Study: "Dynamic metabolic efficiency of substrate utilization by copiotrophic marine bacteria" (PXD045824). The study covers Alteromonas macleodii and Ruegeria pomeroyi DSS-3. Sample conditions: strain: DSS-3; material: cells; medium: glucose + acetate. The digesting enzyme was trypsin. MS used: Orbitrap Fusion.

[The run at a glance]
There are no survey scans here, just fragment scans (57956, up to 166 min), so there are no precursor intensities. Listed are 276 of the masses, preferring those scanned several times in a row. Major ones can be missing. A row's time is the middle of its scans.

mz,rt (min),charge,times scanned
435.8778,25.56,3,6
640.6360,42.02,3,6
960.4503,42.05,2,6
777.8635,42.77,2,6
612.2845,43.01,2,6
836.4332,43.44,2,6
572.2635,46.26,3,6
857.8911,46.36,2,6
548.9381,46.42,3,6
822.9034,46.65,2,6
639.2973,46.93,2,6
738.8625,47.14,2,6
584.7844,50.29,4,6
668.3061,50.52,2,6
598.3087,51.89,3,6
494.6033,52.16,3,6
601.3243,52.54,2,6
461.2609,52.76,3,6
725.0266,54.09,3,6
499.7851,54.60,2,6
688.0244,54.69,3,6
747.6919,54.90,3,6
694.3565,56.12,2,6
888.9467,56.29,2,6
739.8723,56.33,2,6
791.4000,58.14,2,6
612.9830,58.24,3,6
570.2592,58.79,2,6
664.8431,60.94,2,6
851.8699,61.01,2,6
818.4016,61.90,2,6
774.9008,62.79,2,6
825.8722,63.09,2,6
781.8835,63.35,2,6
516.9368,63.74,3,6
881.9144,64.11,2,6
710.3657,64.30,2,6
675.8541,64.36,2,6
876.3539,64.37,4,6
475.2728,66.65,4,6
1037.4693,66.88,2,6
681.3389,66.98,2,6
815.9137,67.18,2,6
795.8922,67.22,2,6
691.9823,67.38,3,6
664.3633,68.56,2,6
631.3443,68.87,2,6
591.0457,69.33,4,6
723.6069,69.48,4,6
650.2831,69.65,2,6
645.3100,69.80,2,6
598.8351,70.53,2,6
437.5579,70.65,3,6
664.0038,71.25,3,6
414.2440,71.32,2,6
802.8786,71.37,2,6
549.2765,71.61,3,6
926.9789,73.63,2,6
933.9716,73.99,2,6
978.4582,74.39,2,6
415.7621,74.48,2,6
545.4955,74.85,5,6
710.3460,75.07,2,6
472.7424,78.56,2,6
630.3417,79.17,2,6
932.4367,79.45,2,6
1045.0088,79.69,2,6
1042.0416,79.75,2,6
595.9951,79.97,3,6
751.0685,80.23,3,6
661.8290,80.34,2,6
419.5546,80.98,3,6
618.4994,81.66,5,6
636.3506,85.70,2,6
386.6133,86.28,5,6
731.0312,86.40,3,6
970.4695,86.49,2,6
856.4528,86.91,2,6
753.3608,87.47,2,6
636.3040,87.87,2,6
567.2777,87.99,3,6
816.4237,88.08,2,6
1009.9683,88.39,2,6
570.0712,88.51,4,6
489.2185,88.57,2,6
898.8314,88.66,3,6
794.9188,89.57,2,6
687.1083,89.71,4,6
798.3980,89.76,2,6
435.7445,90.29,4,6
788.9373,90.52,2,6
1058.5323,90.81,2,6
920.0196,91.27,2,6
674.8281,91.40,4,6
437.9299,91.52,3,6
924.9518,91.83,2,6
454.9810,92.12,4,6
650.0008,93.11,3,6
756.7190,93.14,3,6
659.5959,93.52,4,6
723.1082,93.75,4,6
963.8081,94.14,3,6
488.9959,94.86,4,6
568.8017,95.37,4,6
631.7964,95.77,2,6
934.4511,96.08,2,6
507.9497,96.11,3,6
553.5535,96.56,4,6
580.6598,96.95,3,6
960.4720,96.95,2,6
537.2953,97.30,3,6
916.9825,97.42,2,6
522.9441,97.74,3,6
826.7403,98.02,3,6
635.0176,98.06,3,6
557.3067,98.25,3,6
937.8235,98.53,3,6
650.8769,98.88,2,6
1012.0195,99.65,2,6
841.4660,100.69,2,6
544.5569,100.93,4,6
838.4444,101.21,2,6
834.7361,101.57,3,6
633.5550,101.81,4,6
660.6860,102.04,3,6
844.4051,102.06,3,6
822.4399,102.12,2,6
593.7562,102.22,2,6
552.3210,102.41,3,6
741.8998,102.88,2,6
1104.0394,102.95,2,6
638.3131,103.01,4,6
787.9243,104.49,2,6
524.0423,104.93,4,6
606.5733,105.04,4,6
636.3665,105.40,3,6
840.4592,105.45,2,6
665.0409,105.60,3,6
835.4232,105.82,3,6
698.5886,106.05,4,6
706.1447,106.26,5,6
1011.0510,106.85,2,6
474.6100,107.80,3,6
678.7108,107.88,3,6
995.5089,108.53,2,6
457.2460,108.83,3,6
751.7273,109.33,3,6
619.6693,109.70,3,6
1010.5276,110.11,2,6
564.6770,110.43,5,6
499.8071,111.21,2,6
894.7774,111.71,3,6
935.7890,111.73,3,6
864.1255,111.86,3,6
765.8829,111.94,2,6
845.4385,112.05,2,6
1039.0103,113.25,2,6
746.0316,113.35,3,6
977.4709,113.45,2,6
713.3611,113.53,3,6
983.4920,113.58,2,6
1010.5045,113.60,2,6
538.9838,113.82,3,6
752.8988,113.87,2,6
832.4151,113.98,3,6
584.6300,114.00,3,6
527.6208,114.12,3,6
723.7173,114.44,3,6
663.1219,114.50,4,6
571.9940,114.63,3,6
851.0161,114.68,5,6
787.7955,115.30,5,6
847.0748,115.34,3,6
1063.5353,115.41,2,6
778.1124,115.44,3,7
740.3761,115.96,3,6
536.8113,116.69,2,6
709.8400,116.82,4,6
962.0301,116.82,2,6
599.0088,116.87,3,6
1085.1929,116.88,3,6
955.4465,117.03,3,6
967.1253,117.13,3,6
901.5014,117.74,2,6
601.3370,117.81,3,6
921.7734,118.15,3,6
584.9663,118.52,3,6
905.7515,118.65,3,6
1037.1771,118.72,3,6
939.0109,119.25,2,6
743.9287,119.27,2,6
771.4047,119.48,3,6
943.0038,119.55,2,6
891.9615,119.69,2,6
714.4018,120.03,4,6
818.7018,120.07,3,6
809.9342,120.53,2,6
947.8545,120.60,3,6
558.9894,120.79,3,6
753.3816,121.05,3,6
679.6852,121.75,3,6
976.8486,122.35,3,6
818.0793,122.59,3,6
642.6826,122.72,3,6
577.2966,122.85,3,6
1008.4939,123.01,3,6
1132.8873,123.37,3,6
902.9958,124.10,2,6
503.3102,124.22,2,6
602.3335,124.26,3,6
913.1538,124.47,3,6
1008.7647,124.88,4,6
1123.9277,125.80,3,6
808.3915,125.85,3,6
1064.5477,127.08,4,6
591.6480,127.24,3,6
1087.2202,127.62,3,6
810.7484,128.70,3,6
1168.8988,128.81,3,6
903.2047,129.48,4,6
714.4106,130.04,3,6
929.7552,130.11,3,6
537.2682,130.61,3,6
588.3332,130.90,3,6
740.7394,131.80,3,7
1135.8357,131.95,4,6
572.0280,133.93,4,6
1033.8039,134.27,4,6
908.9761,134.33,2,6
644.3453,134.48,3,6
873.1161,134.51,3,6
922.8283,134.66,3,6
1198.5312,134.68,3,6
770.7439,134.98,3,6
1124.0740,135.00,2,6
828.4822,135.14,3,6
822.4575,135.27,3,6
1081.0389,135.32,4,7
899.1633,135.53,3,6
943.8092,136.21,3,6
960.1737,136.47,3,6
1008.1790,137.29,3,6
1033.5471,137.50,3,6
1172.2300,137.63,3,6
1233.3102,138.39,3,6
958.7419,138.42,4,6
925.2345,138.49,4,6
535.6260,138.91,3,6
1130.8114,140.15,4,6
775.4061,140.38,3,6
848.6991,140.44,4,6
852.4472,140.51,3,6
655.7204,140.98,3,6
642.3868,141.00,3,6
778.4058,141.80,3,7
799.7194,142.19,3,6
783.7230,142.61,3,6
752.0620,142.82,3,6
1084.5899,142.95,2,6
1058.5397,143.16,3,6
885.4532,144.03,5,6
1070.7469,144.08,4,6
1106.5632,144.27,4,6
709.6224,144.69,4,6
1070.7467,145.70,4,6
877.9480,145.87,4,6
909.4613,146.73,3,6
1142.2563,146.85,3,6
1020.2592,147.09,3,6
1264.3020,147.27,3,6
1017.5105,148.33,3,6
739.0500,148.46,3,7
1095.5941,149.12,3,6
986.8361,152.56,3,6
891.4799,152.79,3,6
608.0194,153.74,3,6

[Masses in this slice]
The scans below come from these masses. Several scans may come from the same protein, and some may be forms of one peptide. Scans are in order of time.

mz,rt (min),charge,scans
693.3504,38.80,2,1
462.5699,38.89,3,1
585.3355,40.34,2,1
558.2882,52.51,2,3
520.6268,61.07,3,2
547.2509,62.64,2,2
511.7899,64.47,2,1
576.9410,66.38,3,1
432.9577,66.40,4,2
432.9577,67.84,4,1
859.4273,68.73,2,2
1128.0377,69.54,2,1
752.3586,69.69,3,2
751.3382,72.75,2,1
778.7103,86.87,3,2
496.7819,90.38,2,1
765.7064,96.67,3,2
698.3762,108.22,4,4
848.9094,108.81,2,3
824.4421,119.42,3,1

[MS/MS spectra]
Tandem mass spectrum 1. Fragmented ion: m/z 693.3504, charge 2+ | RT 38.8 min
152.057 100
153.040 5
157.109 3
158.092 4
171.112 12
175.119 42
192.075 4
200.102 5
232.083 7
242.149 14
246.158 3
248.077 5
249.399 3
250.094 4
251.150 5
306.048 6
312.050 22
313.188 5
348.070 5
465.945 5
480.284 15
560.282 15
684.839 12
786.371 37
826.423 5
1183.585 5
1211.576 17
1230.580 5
Labelled peaks: 157.109 y1-H2O, 158.092 y1-NH3, 171.112 b2, 175.119 y1, 200.102 internal QA, 242.149 b3, 313.188 b4, 560.282 y5, 684.839 p-NH3++, 786.371 y7, 826.423 b8, 1183.585 a12, 1211.576 b12
Proposed sequence: LGAAMRPEGQAER (confidence 99%)
Protein: Branched-chain amino acid ABC transporter, ATP-binding protein (livF-1, Q5LSD7)

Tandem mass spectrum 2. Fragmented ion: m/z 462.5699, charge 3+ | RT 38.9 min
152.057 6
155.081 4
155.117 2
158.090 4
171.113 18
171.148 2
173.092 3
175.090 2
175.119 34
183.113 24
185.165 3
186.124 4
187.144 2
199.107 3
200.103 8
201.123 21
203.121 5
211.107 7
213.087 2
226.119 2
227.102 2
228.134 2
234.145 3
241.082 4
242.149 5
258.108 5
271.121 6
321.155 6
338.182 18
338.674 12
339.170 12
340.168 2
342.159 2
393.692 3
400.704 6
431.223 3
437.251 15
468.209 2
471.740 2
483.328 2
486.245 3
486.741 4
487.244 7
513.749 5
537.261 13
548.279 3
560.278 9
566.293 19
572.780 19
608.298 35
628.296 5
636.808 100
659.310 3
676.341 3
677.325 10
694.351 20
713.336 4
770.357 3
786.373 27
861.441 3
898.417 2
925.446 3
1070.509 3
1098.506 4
The same neutral mass as scan 1, in a different charge state and at about the same time. Recurring here: scan 1's b2, b3, y1, y5 and y7.
Labelled peaks: 158.090 y1-NH3, 171.113 b2, 175.119 y1, 199.107 internal PE-CO, 200.103 internal QA, 227.102 internal PE, 242.149 b3, 393.692 y7++, 471.740 y8++, 537.261 y9++, 560.278 y5, 572.780 y10++, 608.298 y11++, 628.296 y12-NH3++, 636.808 y12++, 786.373 y7, 925.446 y8-NH3
Proposed sequence: LGAAMRPEGQAER (confidence 99%)
Protein: Branched-chain amino acid ABC transporter, ATP-binding protein (livF-1, Q5LSD7)

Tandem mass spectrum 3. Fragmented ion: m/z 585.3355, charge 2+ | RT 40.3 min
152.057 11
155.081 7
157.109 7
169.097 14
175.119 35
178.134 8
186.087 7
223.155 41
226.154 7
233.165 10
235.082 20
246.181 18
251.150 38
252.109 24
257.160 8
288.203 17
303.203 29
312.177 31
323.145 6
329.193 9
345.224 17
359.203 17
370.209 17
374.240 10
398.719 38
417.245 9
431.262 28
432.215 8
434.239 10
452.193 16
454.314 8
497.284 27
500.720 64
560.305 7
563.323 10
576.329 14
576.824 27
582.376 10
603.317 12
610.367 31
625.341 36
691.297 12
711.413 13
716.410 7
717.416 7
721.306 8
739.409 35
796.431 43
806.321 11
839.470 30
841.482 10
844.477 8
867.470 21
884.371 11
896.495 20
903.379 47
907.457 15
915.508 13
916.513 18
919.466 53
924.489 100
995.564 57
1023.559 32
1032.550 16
Labelled peaks: 169.097 internal PA, 186.087 internal GAG, 246.181 y2, 303.203 y3, 329.193 b3, 370.209 b7++, 374.240 y4, 398.719 b8++, 431.262 y5, 434.239 b9++, 497.284 b5, 560.305 y6, 576.329 p-H2O++, 576.824 p-NH3++, 582.376 a6, 610.367 b6, 711.413 a7, 739.409 b7, 796.431 b8, 839.470 a9, 841.482 y9, 867.470 b9, 896.495 a10, 907.457 b10-NH3, 924.489 b10, 995.564 a11, 1023.559 b11
Proposed sequence: RATPALEGAGVK (confidence 99%)
Protein: Pirin domain protein (SPO1737, Q5LSN0)

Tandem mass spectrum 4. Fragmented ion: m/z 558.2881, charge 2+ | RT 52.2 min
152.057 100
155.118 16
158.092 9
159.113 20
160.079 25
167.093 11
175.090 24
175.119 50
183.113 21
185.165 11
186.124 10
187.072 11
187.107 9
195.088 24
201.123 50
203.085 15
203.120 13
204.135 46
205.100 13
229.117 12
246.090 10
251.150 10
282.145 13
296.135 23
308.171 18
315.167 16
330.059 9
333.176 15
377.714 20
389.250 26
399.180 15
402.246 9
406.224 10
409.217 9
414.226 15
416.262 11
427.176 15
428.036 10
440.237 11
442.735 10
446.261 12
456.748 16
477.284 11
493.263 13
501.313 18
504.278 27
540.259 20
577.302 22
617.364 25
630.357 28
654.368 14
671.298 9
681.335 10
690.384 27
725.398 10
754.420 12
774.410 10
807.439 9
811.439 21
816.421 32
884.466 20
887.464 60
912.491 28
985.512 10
Labelled peaks: 158.092 y1-NH3, 175.119 y1, 201.123 a2, 229.117 b2, 282.145 b3-H2O, 402.246 y3, 501.313 y4, 630.357 y5, 816.421 y7, 887.464 y8
Proposed sequence: EVAGEEVNIR (confidence 95%)
Protein: Pirin domain protein (SPO1737, Q5LSN0)
Likely interfering peptide: MTGHLMLEGK [z=2] - 204.135 y2, 333.176 y3, 427.176 b4, 446.261 y4, 540.259 b5, 577.302 y5, 671.298 b6, 690.384 y6, 884.466 y8, 985.512 y9

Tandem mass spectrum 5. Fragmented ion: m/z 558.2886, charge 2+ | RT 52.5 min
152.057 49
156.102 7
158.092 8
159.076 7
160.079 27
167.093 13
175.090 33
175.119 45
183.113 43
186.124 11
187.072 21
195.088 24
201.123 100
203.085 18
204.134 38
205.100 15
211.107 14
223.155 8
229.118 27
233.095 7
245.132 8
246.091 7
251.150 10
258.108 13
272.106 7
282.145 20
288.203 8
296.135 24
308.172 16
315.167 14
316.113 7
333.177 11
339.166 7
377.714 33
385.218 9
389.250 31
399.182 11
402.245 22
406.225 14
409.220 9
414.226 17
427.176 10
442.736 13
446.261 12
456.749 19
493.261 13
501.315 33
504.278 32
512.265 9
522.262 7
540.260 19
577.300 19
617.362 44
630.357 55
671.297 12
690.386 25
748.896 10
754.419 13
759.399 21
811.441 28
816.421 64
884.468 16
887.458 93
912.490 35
Same precursor as scan 4 and at about the same time. Recurring here: scan 4's b2, y1, y3, y4, y5, y7 and y8.
Labelled peaks: 158.092 y1-NH3, 175.119 y1, 201.123 a2, 211.107 b2-H2O, 229.118 b2, 258.108 internal AGE, 282.145 b3-H2O, 288.203 y2, 316.113 internal GEE, 339.166 b4-H2O, 385.218 y3-NH3, 402.245 y3, 501.315 y4, 630.357 y5, 759.399 y6, 816.421 y7, 887.458 y8
Proposed sequence: EVAGEEVNIR (confidence 99%)
Protein: Pirin domain protein (SPO1737, Q5LSN0)
Likely interfering peptide: MTGHLMLEGK [z=2] - 204.134 y2, 233.095 b2, 333.177 y3, 427.176 b4, 446.261 y4, 540.260 b5, 577.300 y5, 671.297 b6, 690.386 y6, 884.468 y8

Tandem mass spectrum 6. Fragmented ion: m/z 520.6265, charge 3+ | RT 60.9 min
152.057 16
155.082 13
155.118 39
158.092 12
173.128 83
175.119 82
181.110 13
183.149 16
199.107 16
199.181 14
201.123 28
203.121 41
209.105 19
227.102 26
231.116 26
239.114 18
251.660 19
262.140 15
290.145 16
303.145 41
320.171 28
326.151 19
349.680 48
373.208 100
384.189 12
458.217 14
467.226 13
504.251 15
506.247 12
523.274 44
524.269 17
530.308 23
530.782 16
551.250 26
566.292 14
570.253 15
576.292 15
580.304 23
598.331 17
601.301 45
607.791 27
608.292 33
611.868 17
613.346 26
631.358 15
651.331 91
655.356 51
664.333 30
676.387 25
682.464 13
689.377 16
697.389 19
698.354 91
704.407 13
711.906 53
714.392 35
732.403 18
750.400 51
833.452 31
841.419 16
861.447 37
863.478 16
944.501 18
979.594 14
Labelled peaks: 158.092 y1-NH3, 175.119 y1, 262.140 y4++, 384.189 internal PASGA, 506.247 y4-NH3, 523.274 y4, 530.308 y10-H2O++, 566.292 b7-H2O, 651.331 y6, 697.389 b8, 750.400 y7, 863.478 y8
Proposed sequence: VPASGATLIVGAPNHR (confidence 90%)
Protein: Cyclase family protein (SPO0761, Q5LVE1)
Likely interfering peptide: YRPLTTEPPMPEK [z=3] - 320.171 b2, 373.208 y3, 504.251 y4, 601.301 y5, 631.358 b5, 698.354 y6, 732.403 b6, 861.447 b7

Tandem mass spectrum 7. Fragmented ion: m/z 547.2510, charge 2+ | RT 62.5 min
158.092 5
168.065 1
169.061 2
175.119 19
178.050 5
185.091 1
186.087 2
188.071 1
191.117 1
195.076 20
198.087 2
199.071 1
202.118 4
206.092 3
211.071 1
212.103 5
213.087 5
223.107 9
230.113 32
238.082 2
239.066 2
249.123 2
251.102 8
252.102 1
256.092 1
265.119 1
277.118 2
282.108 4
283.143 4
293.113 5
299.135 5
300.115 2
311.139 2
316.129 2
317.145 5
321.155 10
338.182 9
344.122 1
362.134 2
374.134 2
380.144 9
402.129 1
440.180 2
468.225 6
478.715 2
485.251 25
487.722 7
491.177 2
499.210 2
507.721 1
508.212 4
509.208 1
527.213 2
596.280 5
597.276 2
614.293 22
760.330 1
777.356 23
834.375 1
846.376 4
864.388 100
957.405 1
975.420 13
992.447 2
Labelled peaks: 158.092 y1-NH3, 175.119 y1, 202.118 a2, 212.103 b2-H2O, 213.087 b2-NH3, 223.107 internal SY-CO, 230.113 b2, 249.123 internal EF-CO, 251.102 internal SY, 265.119 internal YE-CO, 277.118 internal EF, 283.143 internal FY-CO, 293.113 internal YE, 299.135 b3-H2O, 300.115 b3-NH3, 311.139 internal FY, 317.145 b3, 321.155 y2-NH3, 338.182 y2, 362.134 internal SYE-H2O, 380.144 internal SYE, 440.180 internal YEF, 468.225 y3-NH3, 485.251 y3, 487.722 y7-H2O++, 527.213 internal SYEF, 596.280 y4-H2O, 614.293 y4, 760.330 y5-NH3, 777.356 y5, 846.376 y6-H2O, 864.388 y6, 975.420 y7-NH3, 992.447 y7
Proposed sequence: TQSYEFYR (confidence 99%)
Protein: Oligopeptide ABC transporter, periplasmic oligopeptide-binding protein (SPO0706, Q5LVJ5)

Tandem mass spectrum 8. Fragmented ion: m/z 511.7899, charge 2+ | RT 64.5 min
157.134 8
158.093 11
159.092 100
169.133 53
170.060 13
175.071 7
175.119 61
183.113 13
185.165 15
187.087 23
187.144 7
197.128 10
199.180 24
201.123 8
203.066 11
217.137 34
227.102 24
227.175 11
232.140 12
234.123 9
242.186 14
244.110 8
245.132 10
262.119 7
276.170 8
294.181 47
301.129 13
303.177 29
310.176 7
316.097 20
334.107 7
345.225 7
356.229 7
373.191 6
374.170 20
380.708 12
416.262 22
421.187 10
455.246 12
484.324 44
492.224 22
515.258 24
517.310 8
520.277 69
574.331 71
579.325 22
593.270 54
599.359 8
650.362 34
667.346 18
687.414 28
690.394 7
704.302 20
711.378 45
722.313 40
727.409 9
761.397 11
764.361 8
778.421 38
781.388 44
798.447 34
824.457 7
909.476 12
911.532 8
Labelled peaks: 242.186 b2, 276.170 y2-H2O, 294.181 y2, 356.229 b3, 455.246 y7++, 520.277 y4, 667.346 y5, 711.378 b6-H2O, 764.361 y6-NH3, 781.388 y6, 909.476 y7
Proposed sequence: LKNFPEFK (confidence 90%)
Protein: Oligopeptide ABC transporter, periplasmic oligopeptide-binding protein (SPO0706, Q5LVJ5)
Likely interfering peptide: GGWETAMDR [z=2] - 175.119 y1, 301.129 b3, 421.187 y3, 492.224 y4, 593.270 y5, 722.313 y6

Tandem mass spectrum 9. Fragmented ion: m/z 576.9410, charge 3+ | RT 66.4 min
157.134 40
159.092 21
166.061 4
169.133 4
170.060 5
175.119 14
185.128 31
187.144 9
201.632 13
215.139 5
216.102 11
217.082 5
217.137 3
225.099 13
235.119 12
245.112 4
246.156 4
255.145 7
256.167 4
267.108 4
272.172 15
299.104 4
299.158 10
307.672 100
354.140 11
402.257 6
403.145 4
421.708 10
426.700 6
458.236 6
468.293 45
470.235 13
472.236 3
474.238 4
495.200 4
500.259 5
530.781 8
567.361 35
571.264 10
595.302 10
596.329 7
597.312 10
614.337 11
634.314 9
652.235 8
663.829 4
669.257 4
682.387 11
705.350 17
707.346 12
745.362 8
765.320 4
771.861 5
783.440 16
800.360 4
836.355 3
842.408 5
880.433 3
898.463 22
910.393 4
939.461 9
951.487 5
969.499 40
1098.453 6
Labelled peaks: 159.092 imm W, 175.119 y1, 201.632 y3++, 246.156 y2, 299.158 y5-NH3++, 307.672 y5++, 354.140 internal ESH, 402.257 y3, 474.238 y8++, 500.259 y4-NH3, 530.781 y9++, 571.264 p-NH3+++, 595.302 y10++, 596.329 y5-H2O, 597.312 y5-NH3, 614.337 y5, 663.829 y11++, 669.257 b5, 707.346 y12++, 771.861 y13++
Proposed sequence: WESHEIAFDPDRAR (confidence 99%)
Protein: Oligopeptide ABC transporter, periplasmic oligopeptide-binding protein (SPO0706, Q5LVJ5)
Likely interfering peptide: ALADTDVPVPR [z=2] - 185.128 b2, 256.167 b3, 272.172 y2, 468.293 y4, 472.236 b5, 567.361 y5, 682.387 y6, 783.440 y7, 898.463 y8, 969.499 y9

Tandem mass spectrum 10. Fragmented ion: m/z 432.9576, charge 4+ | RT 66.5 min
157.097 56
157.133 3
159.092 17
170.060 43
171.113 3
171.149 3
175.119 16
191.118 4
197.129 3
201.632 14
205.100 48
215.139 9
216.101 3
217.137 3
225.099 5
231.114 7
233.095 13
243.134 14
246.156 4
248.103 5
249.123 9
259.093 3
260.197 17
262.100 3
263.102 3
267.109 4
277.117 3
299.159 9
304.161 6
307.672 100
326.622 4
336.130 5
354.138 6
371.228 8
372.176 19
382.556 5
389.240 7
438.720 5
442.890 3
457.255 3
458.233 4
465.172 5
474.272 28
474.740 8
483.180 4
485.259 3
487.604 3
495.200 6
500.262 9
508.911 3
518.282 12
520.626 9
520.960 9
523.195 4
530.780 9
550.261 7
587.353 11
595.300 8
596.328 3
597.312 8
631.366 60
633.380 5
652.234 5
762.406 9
Same neutral mass as scan 9, at another charge and at about the same time. The peaks in common include that scan's y1, y2, y3++, y5++, y9++ and y10++.
Labelled peaks: 159.092 imm W, 175.119 y1, 201.632 y3++, 246.156 y2, 299.159 y5-NH3++, 307.672 y5++, 336.130 internal ESH-H2O, 354.138 internal ESH, 438.720 y7++, 442.890 y11+++, 483.180 internal ESHE, 500.262 y4-NH3, 530.780 y9++, 595.300 y10++, 596.328 y5-H2O, 597.312 y5-NH3
Proposed sequence: WESHEIAFDPDRAR (confidence 99%)
Protein: Oligopeptide ABC transporter, periplasmic oligopeptide-binding protein (SPO0706, Q5LVJ5)

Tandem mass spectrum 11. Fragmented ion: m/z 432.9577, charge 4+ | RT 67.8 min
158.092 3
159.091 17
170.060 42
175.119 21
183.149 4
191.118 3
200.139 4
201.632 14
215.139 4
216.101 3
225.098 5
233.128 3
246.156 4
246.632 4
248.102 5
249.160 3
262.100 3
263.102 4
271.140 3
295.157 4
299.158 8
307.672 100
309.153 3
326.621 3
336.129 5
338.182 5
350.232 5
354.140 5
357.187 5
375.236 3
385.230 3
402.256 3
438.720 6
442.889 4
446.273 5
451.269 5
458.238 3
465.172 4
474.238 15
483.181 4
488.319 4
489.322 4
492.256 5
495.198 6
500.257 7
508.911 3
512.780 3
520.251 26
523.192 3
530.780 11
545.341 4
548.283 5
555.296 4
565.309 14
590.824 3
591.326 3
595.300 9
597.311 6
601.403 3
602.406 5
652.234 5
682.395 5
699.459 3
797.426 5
The same precursor as scan 10. Shared peaks include scan 10's y1, y2, y3++, y5++, y7++, y9++, y10++ and y11+++.
Labelled peaks: 158.092 y1-NH3, 159.091 imm W, 175.119 y1, 201.632 y3++, 225.098 internal SH, 246.156 y2, 263.102 internal FD, 299.158 y5-NH3++, 307.672 y5++, 336.129 internal ESH-H2O, 354.140 internal ESH, 385.230 y3-NH3, 402.256 y3, 438.720 y7++, 442.889 y11+++, 474.238 y8++, 483.181 internal ESHE, 500.257 y4-NH3, 530.780 y9++, 595.300 y10++, 597.311 y5-NH3
Proposed sequence: WESHEIAFDPDRAR (confidence 99%)
Protein: Oligopeptide ABC transporter, periplasmic oligopeptide-binding protein (SPO0706, Q5LVJ5)
Likely interfering peptide: LGVNIDHVATVR [z=3] - 375.236 y3, 446.273 y4, 545.341 y5, 682.395 y6, 797.426 y7

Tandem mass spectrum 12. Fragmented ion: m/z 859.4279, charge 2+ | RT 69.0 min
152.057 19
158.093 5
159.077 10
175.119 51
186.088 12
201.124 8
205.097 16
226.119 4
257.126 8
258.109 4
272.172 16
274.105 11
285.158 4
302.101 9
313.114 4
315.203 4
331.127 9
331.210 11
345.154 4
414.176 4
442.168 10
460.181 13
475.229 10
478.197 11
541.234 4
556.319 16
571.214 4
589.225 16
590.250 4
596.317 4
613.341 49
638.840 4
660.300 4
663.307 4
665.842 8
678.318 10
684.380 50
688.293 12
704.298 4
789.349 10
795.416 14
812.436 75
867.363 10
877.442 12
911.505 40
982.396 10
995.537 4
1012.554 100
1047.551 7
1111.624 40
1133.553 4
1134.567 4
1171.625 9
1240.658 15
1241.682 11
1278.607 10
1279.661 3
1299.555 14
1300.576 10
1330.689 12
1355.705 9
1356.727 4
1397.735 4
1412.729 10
Labelled peaks: 158.093 y1-NH3, 159.077 internal GT, 175.119 y1, 186.088 internal QG, 201.124 internal VT, 205.097 b2, 226.119 internal PQ, 257.126 internal QAG, 274.105 internal TGD, 285.158 internal QGV, 302.101 internal GDE, 331.127 internal GTGD, 331.210 y3, 345.154 b4-H2O, 460.181 b5-H2O, 478.197 b5, 556.319 y5, 589.225 b6-H2O, 596.317 y6-NH3, 613.341 y6, 684.380 y7, 688.293 b7-H2O, 789.349 b8-H2O, 795.416 y8-NH3, 812.436 y8, 911.505 y9, 995.537 y10-NH3, 1012.554 y10, 1111.624 y11, 1240.658 y12, 1355.705 y13, 1412.729 y14
Proposed sequence: FGTGDEVTVQAGPQGVR (confidence 99%)
Protein: Pirin domain protein (SPO1737, Q5LSN0)

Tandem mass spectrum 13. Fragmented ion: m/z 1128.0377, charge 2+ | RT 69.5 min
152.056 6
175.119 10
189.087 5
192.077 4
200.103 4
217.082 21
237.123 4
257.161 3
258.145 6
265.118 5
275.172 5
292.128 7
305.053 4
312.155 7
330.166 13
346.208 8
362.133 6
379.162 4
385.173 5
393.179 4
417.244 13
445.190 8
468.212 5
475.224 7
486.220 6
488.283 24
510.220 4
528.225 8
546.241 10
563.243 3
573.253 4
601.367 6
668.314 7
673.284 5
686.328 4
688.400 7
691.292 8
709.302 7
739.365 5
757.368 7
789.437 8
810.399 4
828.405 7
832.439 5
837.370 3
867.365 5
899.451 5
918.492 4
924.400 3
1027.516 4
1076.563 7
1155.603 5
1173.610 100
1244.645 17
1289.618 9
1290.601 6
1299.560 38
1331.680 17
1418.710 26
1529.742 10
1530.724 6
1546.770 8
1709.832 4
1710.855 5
Labelled peaks: 189.087 a2, 200.103 internal AQ, 217.082 b2, 237.123 internal TY-CO, 257.161 y2-H2O, 258.145 y2-NH3, 265.118 internal TY, 275.172 y2, 292.128 internal YQ, 312.155 b3-H2O, 330.166 b3, 346.208 y3, 379.162 internal YQS, 385.173 internal PGTE, 393.179 internal TYQ, 417.244 y4, 445.190 b4, 486.220 internal PGTET, 488.283 y5, 528.225 b5-H2O, 546.241 b5, 573.253 internal PGTETS, 601.367 y6, 688.400 y7, 691.292 b6-H2O, 709.302 b6, 837.370 b7, 918.492 y9, 924.400 b8, 1076.563 y11, 1155.603 y12-H2O, 1173.610 y12, 1244.645 y13, 1331.680 y14, 1418.710 y15, 1529.742 y16-NH3, 1546.770 y16, 1709.832 y17
Proposed sequence: SELDTYQSSAPGTETSIAAAQK (confidence 99%)
Protein: Oligopeptide ABC transporter, periplasmic oligopeptide-binding protein (SPO0706, Q5LVJ5)

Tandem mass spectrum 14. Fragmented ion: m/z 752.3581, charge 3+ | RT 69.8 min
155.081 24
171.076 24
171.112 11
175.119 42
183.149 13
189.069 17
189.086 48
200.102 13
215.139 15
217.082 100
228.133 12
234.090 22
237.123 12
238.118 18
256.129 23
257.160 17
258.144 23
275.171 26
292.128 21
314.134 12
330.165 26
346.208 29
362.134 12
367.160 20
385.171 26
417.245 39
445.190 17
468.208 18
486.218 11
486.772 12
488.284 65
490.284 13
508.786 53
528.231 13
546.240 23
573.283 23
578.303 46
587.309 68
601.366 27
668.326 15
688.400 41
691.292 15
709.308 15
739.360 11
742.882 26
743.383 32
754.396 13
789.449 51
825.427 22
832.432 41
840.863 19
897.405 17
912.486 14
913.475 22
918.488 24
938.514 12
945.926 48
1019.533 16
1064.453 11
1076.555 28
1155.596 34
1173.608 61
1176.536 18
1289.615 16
The same neutral mass as scan 13, in a different charge state and at about the same time. Recurring here: scan 13's y3, y4, y5, y6, y7, y9, y11 and y12.
Labelled peaks: 155.081 internal PG, 189.086 a2, 200.102 internal AQ, 217.082 b2, 238.118 internal SAP-H2O, 256.129 internal SAP, 257.160 y2-H2O, 258.144 y2-NH3, 275.171 y2, 292.128 internal YQ, 330.165 b3, 346.208 y3, 385.171 internal PGTE, 417.245 y4, 445.190 b4, 486.218 internal PGTET, 488.284 y5, 528.231 b5-H2O, 546.240 b5, 578.303 y12-H2O++, 587.309 y12++, 601.366 y6, 688.400 y7, 691.292 b6-H2O, 709.308 b6, 789.449 y8, 918.488 y9, 1019.533 y10, 1064.453 b10-H2O, 1076.555 y11, 1155.596 y12-H2O, 1173.608 y12
Proposed sequence: SELDTYQSSAPGTETSIAAAQK (confidence 99%)
Protein: Oligopeptide ABC transporter, periplasmic oligopeptide-binding protein (SPO0706, Q5LVJ5)

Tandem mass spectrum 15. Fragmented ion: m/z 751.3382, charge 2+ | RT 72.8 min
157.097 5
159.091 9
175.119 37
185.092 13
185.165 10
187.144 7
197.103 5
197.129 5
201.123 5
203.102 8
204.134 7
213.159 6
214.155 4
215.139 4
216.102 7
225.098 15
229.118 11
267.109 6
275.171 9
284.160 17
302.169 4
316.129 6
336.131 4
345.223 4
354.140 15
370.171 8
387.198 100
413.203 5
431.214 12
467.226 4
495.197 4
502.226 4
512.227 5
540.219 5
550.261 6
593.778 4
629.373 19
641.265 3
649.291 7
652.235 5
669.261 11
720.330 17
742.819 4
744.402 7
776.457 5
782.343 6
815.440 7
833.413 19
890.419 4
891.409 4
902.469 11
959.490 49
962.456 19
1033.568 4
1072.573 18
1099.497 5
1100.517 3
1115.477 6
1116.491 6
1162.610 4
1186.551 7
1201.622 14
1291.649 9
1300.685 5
Compared with scan 9, this peptide measures about 227.14 Da lighter. The peaks in common include scan 9's b5 and y1. Shifted by that mass, divided by the ion's charge: that scan's y5 to 387.198 (y3 here), y11++ to 550.261 (y9++ here), y12++ to 593.778 (y10++ here).
Labelled peaks: 159.091 imm W, 175.119 y1, 197.103 internal SH-CO, 225.098 internal SH, 267.109 internal HE, 316.129 b2, 336.131 internal ESH-H2O, 354.140 internal ESH, 370.171 y3-NH3, 387.198 y3, 467.226 internal SHEI, 502.226 y4, 512.227 a4, 540.219 b4, 550.261 y9++, 593.778 y10++, 641.265 a5, 649.291 y5, 669.261 b5, 720.330 y6, 742.819 p-NH3++, 782.343 b6, 833.413 y7, 962.456 y8, 1115.477 b9, 1186.551 y10
Proposed sequence: WESHEIAFDPDR (confidence 99%)
Protein: Oligopeptide ABC transporter, periplasmic oligopeptide-binding protein (SPO0706, Q5LVJ5)
Likely interfering peptide: TTVEIGSADGQVGLR [z=2] - 203.102 b2, 302.169 b3, 345.223 y3, 431.214 b4, 629.373 y6, 744.402 y7, 815.440 y8, 902.469 y9, 959.490 y10, 1072.573 y11, 1201.622 y12, 1300.685 y13

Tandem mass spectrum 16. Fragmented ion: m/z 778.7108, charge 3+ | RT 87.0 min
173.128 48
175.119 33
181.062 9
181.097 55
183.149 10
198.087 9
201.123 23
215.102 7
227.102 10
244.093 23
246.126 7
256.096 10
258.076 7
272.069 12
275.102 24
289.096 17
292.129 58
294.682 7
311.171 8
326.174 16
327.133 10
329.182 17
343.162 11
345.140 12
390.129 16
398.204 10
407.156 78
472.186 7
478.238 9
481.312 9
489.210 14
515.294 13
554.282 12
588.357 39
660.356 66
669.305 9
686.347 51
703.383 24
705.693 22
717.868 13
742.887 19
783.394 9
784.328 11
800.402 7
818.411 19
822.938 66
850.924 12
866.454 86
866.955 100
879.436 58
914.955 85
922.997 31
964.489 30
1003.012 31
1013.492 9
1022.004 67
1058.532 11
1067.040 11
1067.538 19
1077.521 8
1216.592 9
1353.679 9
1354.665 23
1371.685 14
Labelled peaks: 175.119 y1, 215.102 internal DV, 227.102 internal PE, 244.093 internal QD, 275.102 b2-NH3, 292.129 b2, 294.682 y5++, 343.162 internal QDV, 345.140 internal AGSE, 390.129 b3-NH3, 407.156 b3, 554.282 internal PEVID, 588.357 y5, 669.305 internal PEVIDD, 686.347 y12++, 703.383 y6, 742.887 y13++, 800.402 y7-H2O, 818.411 y7, 850.924 y15++, 879.436 y16++, 914.955 y17++, 964.489 y18++, 1013.492 y19-NH3++, 1022.004 y19++, 1077.521 y20-NH3++, 1353.679 y12-H2O, 1354.665 y12-NH3, 1371.685 y12
Proposed sequence: YQDVAGSEIPEVIDDDGTRVR (confidence 99%)
Protein: Pirin domain protein (SPO1737, Q5LSN0)

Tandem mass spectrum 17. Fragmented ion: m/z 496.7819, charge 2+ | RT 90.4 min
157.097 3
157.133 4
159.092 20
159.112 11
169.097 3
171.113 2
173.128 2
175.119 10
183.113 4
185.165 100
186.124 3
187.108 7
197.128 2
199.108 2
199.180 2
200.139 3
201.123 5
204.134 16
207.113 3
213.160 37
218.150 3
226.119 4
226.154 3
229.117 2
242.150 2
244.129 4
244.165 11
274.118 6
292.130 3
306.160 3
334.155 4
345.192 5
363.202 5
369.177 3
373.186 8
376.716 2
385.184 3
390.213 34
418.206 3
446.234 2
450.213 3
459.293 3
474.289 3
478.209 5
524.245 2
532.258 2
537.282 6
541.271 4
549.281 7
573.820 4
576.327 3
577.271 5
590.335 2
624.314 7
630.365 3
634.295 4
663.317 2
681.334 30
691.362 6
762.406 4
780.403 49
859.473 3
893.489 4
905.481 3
Labelled peaks: 157.097 internal VG, 159.092 imm W, 185.165 a2, 186.124 y2-H2O, 187.108 y2-NH3, 204.134 y2, 213.160 b2, 226.119 internal VGS-H2O, 244.129 internal VGS, 274.118 internal GSF-H2O, 292.130 internal GSF, 306.160 internal FW-CO, 334.155 internal FW, 373.186 y3-NH3, 390.213 y3, 478.209 internal GSFW, 537.282 y4, 624.314 y5, 681.334 y6, 780.403 y7, 893.489 y8
Proposed sequence: VIVGSFWGK (confidence 99%)
Protein: Pirin domain protein (SPO1737, Q5LSN0)

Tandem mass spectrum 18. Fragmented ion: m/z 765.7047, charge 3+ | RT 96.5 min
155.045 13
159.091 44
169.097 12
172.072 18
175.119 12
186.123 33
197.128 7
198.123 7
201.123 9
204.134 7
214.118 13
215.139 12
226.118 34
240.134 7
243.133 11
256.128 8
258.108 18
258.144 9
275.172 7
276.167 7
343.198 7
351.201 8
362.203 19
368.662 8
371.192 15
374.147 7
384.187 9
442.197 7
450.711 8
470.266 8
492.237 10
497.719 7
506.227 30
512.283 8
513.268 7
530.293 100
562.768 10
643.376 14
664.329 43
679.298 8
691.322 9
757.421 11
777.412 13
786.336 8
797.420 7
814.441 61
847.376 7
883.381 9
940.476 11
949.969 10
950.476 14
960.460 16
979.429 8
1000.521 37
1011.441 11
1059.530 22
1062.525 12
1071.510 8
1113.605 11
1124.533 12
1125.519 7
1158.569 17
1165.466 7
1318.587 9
Labelled peaks: 155.045 b2-NH3, 159.091 imm W, 169.097 internal PA, 172.072 b2, 198.123 internal PQ-CO, 226.118 internal PQ, 256.128 internal PAS, 258.144 y2-NH3, 275.172 y2, 362.203 y3, 384.187 internal PASQ, 512.283 y5-H2O, 513.268 y5-NH3, 530.293 y5, 643.376 y6, 679.298 internal PQGQMH, 757.421 y7, 797.420 y8-NH3, 814.441 y8, 949.969 y17++, 950.476 y17++ M+1, 1000.521 y9, 1062.525 y19++, 1113.605 y10
Proposed sequence: GNPQGQMHGFQLWGNLPASQK (confidence 99%)
Protein: Pirin domain protein (SPO1737, Q5LSN0)
Likely interfering peptide: NVC(cam)SMYLPTDFGK [z=2] - 204.134 y2, 214.118 b2, 351.201 y3, 374.147 b3, 664.329 y6, 777.412 y7, 940.476 y8, 1071.510 y9, 1318.587 y11

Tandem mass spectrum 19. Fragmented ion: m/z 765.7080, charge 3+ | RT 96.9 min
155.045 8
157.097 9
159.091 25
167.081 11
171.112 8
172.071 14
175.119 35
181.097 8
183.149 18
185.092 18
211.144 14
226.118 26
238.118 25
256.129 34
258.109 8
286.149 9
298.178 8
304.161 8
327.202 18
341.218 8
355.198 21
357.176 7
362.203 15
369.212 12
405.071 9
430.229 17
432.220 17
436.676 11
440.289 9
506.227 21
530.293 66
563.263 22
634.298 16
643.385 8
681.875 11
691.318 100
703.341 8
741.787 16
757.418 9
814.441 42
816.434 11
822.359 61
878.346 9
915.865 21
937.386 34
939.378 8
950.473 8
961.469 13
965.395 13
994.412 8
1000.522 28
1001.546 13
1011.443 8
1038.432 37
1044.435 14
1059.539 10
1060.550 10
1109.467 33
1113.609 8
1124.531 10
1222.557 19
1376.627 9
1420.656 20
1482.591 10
Same precursor as scan 18 and at about the same time. Shared peaks include that scan's b2, y3, y5, y7, y8, y9 and y10.
Labelled peaks: 155.045 b2-NH3, 159.091 imm W, 172.071 b2, 362.203 y3, 530.293 y5, 757.418 y7, 814.441 y8, 1000.522 y9, 1113.609 y10
Proposed sequence: GNPQGQMHGFQLWGNLPASQK (confidence 90%)
Protein: Pirin domain protein (SPO1737, Q5LSN0)

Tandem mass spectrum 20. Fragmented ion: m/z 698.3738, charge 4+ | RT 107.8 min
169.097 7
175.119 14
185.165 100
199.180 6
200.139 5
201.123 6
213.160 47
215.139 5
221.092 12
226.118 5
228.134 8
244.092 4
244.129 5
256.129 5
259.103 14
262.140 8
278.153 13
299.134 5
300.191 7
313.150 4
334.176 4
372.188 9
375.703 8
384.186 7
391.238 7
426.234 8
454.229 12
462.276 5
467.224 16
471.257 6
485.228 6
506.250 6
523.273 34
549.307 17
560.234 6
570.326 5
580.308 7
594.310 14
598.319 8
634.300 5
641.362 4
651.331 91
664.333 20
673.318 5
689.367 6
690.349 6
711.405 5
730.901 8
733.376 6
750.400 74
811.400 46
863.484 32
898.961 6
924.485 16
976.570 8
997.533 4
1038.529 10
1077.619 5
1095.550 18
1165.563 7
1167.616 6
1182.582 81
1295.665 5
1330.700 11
Against scan 6, the neutral mass is about 1230.61 Da heavier. The peaks in common include scan 6's y1, y4, y4++, y6, y7 and y8.
Labelled peaks: 175.119 y1, 221.092 b2, 226.118 internal GAP, 228.134 internal VGA, 256.129 internal PAS, 262.140 y4++, 313.150 internal PASG, 334.176 b3, 375.703 y7++, 384.186 internal PASGA, 506.250 y4-NH3, 523.273 y4, 560.234 b5-NH3, 594.310 y5, 634.300 y6-NH3, 651.331 y6, 673.318 b6-NH3, 690.349 b6, 730.901 y15++, 733.376 y7-NH3, 750.400 y7, 863.484 y8, 898.961 b18-H2O++, 976.570 y9, 1077.619 y10, 1330.700 b12
Proposed sequence: YGIENLANLDKVPASGATLIVGAPNHR (confidence 90%)
Protein: Cyclase family protein (SPO0761, Q5LVE1)
Likely interfering peptide: VLSGNLFDSALMK [z=2] - 213.160 b2, 278.153 y2, 300.191 b3, 391.238 y3, 462.276 y4, 471.257 b5, 549.307 y5, 664.333 y6, 811.400 y7, 924.485 y8, 1038.529 y9, 1095.550 y10, 1182.582 y11, 1295.665 y12

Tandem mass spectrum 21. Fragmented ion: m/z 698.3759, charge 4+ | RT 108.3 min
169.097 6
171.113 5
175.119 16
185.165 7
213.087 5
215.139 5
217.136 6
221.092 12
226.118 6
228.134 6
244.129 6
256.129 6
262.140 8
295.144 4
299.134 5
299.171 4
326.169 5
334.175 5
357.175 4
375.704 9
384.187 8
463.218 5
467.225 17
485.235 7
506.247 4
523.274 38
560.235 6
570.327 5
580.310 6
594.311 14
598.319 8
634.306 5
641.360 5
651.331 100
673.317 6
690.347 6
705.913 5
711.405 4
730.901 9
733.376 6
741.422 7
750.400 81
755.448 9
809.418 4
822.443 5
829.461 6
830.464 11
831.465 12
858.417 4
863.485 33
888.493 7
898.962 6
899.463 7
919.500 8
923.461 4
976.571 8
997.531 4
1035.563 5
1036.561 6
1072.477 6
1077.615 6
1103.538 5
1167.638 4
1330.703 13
The same precursor as scan 20. Shared peaks include that scan's y5, y6, y7, y7++, y8, y9, y10 and y15++.
Labelled peaks: 169.097 internal PA, 171.113 internal GI, 175.119 y1, 215.139 internal TL, 221.092 b2, 226.118 internal GAP, 228.134 internal NL, 244.129 internal DK, 256.129 internal PAS, 262.140 y4++, 299.171 internal NLA, 326.169 y6++, 334.175 b3, 357.175 internal IEN, 375.704 y7++, 384.187 internal PASGA, 463.218 b4, 485.235 internal PASGAT, 506.247 y4-NH3, 523.274 y4, 560.235 b5-NH3, 594.311 y5, 634.306 y6-NH3, 651.331 y6, 673.317 b6-NH3, 690.347 b6, 730.901 y15++, 733.376 y7-NH3, 750.400 y7, 863.485 y8, 898.962 b18-H2O++, 899.463 b18-H2O++ M+1, 976.571 y9, 1077.615 y10, 1103.538 b10, 1330.703 b12
Proposed sequence: YGIENLANLDKVPASGATLIVGAPNHR (confidence 99%)
Protein: Cyclase family protein (SPO0761, Q5LVE1)

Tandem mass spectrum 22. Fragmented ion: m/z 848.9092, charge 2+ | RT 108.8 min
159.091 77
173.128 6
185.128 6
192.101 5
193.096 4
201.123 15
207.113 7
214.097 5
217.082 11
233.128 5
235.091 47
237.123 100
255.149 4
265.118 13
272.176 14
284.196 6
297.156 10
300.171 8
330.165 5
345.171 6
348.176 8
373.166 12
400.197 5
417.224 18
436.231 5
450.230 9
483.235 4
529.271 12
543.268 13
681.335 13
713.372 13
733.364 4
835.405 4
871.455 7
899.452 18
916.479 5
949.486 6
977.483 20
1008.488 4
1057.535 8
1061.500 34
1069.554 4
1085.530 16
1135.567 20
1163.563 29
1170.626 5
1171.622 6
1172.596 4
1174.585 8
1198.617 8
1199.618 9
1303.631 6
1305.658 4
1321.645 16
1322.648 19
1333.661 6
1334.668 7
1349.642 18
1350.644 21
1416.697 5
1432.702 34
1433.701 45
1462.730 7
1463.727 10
Labelled peaks: 159.091 imm W, 173.128 internal LS-CO, 201.123 internal LS, 217.082 y2-H2O, 235.091 y2, 237.123 a2, 265.118 b2, 272.176 internal WL-CO, 297.156 internal PAQ, 300.171 internal WL, 330.165 y3-H2O, 345.171 internal WW-CO, 348.176 y3, 373.166 internal WW, 417.224 internal PYR, 483.235 internal PAQW, 681.335 b5, 713.372 internal PYRPAQ, 949.486 a8, 977.483 b8, 1135.567 a9, 1163.563 b9, 1321.645 a10, 1322.648 a10 M+1, 1349.642 b10, 1350.644 b10 M+1, 1432.702 y11, 1433.701 y11 M+1, 1462.730 b11, 1463.727 b11 M+1
Proposed sequence: TYPYRPAQWWLSE (confidence 99%)
Protein: Oligopeptide ABC transporter, periplasmic oligopeptide-binding protein (SPO0706, Q5LVJ5)

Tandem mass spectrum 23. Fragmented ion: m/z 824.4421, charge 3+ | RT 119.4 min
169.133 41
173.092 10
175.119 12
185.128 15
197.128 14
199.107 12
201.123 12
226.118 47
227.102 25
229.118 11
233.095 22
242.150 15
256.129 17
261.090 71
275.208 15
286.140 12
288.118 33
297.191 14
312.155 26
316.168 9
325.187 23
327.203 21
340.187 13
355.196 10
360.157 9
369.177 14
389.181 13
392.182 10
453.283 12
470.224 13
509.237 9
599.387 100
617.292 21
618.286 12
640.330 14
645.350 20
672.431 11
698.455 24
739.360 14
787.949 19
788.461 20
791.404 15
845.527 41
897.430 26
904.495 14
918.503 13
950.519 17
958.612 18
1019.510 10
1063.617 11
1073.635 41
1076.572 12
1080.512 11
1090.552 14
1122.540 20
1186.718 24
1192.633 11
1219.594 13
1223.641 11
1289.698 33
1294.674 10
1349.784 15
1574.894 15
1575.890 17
Labelled peaks: 226.118 internal PAG, 242.150 internal GIA, 256.129 b3, 275.208 y2, 286.140 internal DGI, 312.155 internal PVD, 325.187 internal VPAG, 327.203 a4, 355.196 b4, 369.177 internal GPVD, 389.181 internal PQY, 392.182 internal YLD, 453.283 internal PAGVK, 470.224 b5, 509.237 b6-H2O, 599.387 y6, 617.292 internal PQYLD, 640.330 b7, 698.455 y7, 787.949 y14++, 845.527 y8, 897.430 b10, 958.612 y9, 1073.635 y10, 1122.540 b12, 1186.718 y11, 1349.784 y12, 1574.894 y14, 1575.890 y14 M+1
Proposed sequence: TGPVDGIAADPQYLDIFVPAGVKK (confidence 99%)
Protein: Pirin domain protein (SPO1737, Q5LSN0)
Likely interfering peptide: MEVPEIYDGIIEIK [z=2] - 261.090 b2, 360.157 b3, 672.431 y6, 950.519 y8, 1289.698 y11

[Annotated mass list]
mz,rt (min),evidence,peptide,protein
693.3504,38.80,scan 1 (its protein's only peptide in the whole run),LGAAMRPEGQAER,livF-1 (rests on one peptide)
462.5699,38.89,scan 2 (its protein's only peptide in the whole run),LGAAMRPEGQAER,livF-1 (rests on one peptide)
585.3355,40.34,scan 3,RATPALEGAGVK,Pirin domain protein (Q5LSN0)
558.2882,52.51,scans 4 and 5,EVAGEEVNIR,Pirin domain protein (Q5LSN0)
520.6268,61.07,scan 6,VPASGATLIVGAPNHR,Cyclase family protein (Q5LVE1)
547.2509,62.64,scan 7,TQSYEFYR,"Oligopeptide ABC transporter, periplasmic oligopeptide-binding protein (Q5LVJ5)"
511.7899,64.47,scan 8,LKNFPEFK,"Oligopeptide ABC transporter, periplasmic oligopeptide-binding protein (Q5LVJ5)"
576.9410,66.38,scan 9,WESHEIAFDPDRAR,"Oligopeptide ABC transporter, periplasmic oligopeptide-binding protein (Q5LVJ5)"
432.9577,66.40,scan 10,WESHEIAFDPDRAR,"Oligopeptide ABC transporter, periplasmic oligopeptide-binding protein (Q5LVJ5)"
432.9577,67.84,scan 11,WESHEIAFDPDRAR,"Oligopeptide ABC transporter, periplasmic oligopeptide-binding protein (Q5LVJ5)"
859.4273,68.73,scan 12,FGTGDEVTVQAGPQGVR,Pirin domain protein (Q5LSN0)
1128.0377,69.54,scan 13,SELDTYQSSAPGTETSIAAAQK,"Oligopeptide ABC transporter, periplasmic oligopeptide-binding protein (Q5LVJ5)"
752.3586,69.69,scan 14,SELDTYQSSAPGTETSIAAAQK,"Oligopeptide ABC transporter, periplasmic oligopeptide-binding protein (Q5LVJ5)"
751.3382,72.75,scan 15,WESHEIAFDPDR,"Oligopeptide ABC transporter, periplasmic oligopeptide-binding protein (Q5LVJ5)"
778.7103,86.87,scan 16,YQDVAGSEIPEVIDDDGTRVR,Pirin domain protein (Q5LSN0)
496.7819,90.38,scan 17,VIVGSFWGK,Pirin domain protein (Q5LSN0)
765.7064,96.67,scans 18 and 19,GNPQGQMHGFQLWGNLPASQK,Pirin domain protein (Q5LSN0)
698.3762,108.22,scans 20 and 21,YGIENLANLDKVPASGATLIVGAPNHR,Cyclase family protein (Q5LVE1)
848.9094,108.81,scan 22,TYPYRPAQWWLSE,"Oligopeptide ABC transporter, periplasmic oligopeptide-binding protein (Q5LVJ5)"
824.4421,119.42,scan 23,TGPVDGIAADPQYLDIFVPAGVKK,Pirin domain protein (Q5LSN0)

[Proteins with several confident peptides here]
- Scans 3, 4, 5, 12, 16, 17, 18, 19 and 23: 7 peptides of Pirin domain protein (SPO1737, Q5LSN0). These scans cover residues 11-22, 109-129, 135-188, 223-232 and 243-259 of its 303 residues.
- Scans 6, 20 and 21: 2 peptides of Cyclase family protein (SPO0761, Q5LVE1). These scans cover residues 233-259 of its 272 residues.
- Scans 7, 8, 9, 10, 11, 13, 14, 15 and 22: 6 peptides of Oligopeptide ABC transporter, periplasmic oligopeptide-binding protein (SPO0706, Q5LVJ5). These scans cover residues 456-469, 603-624 and 651-679 of its 679 residues.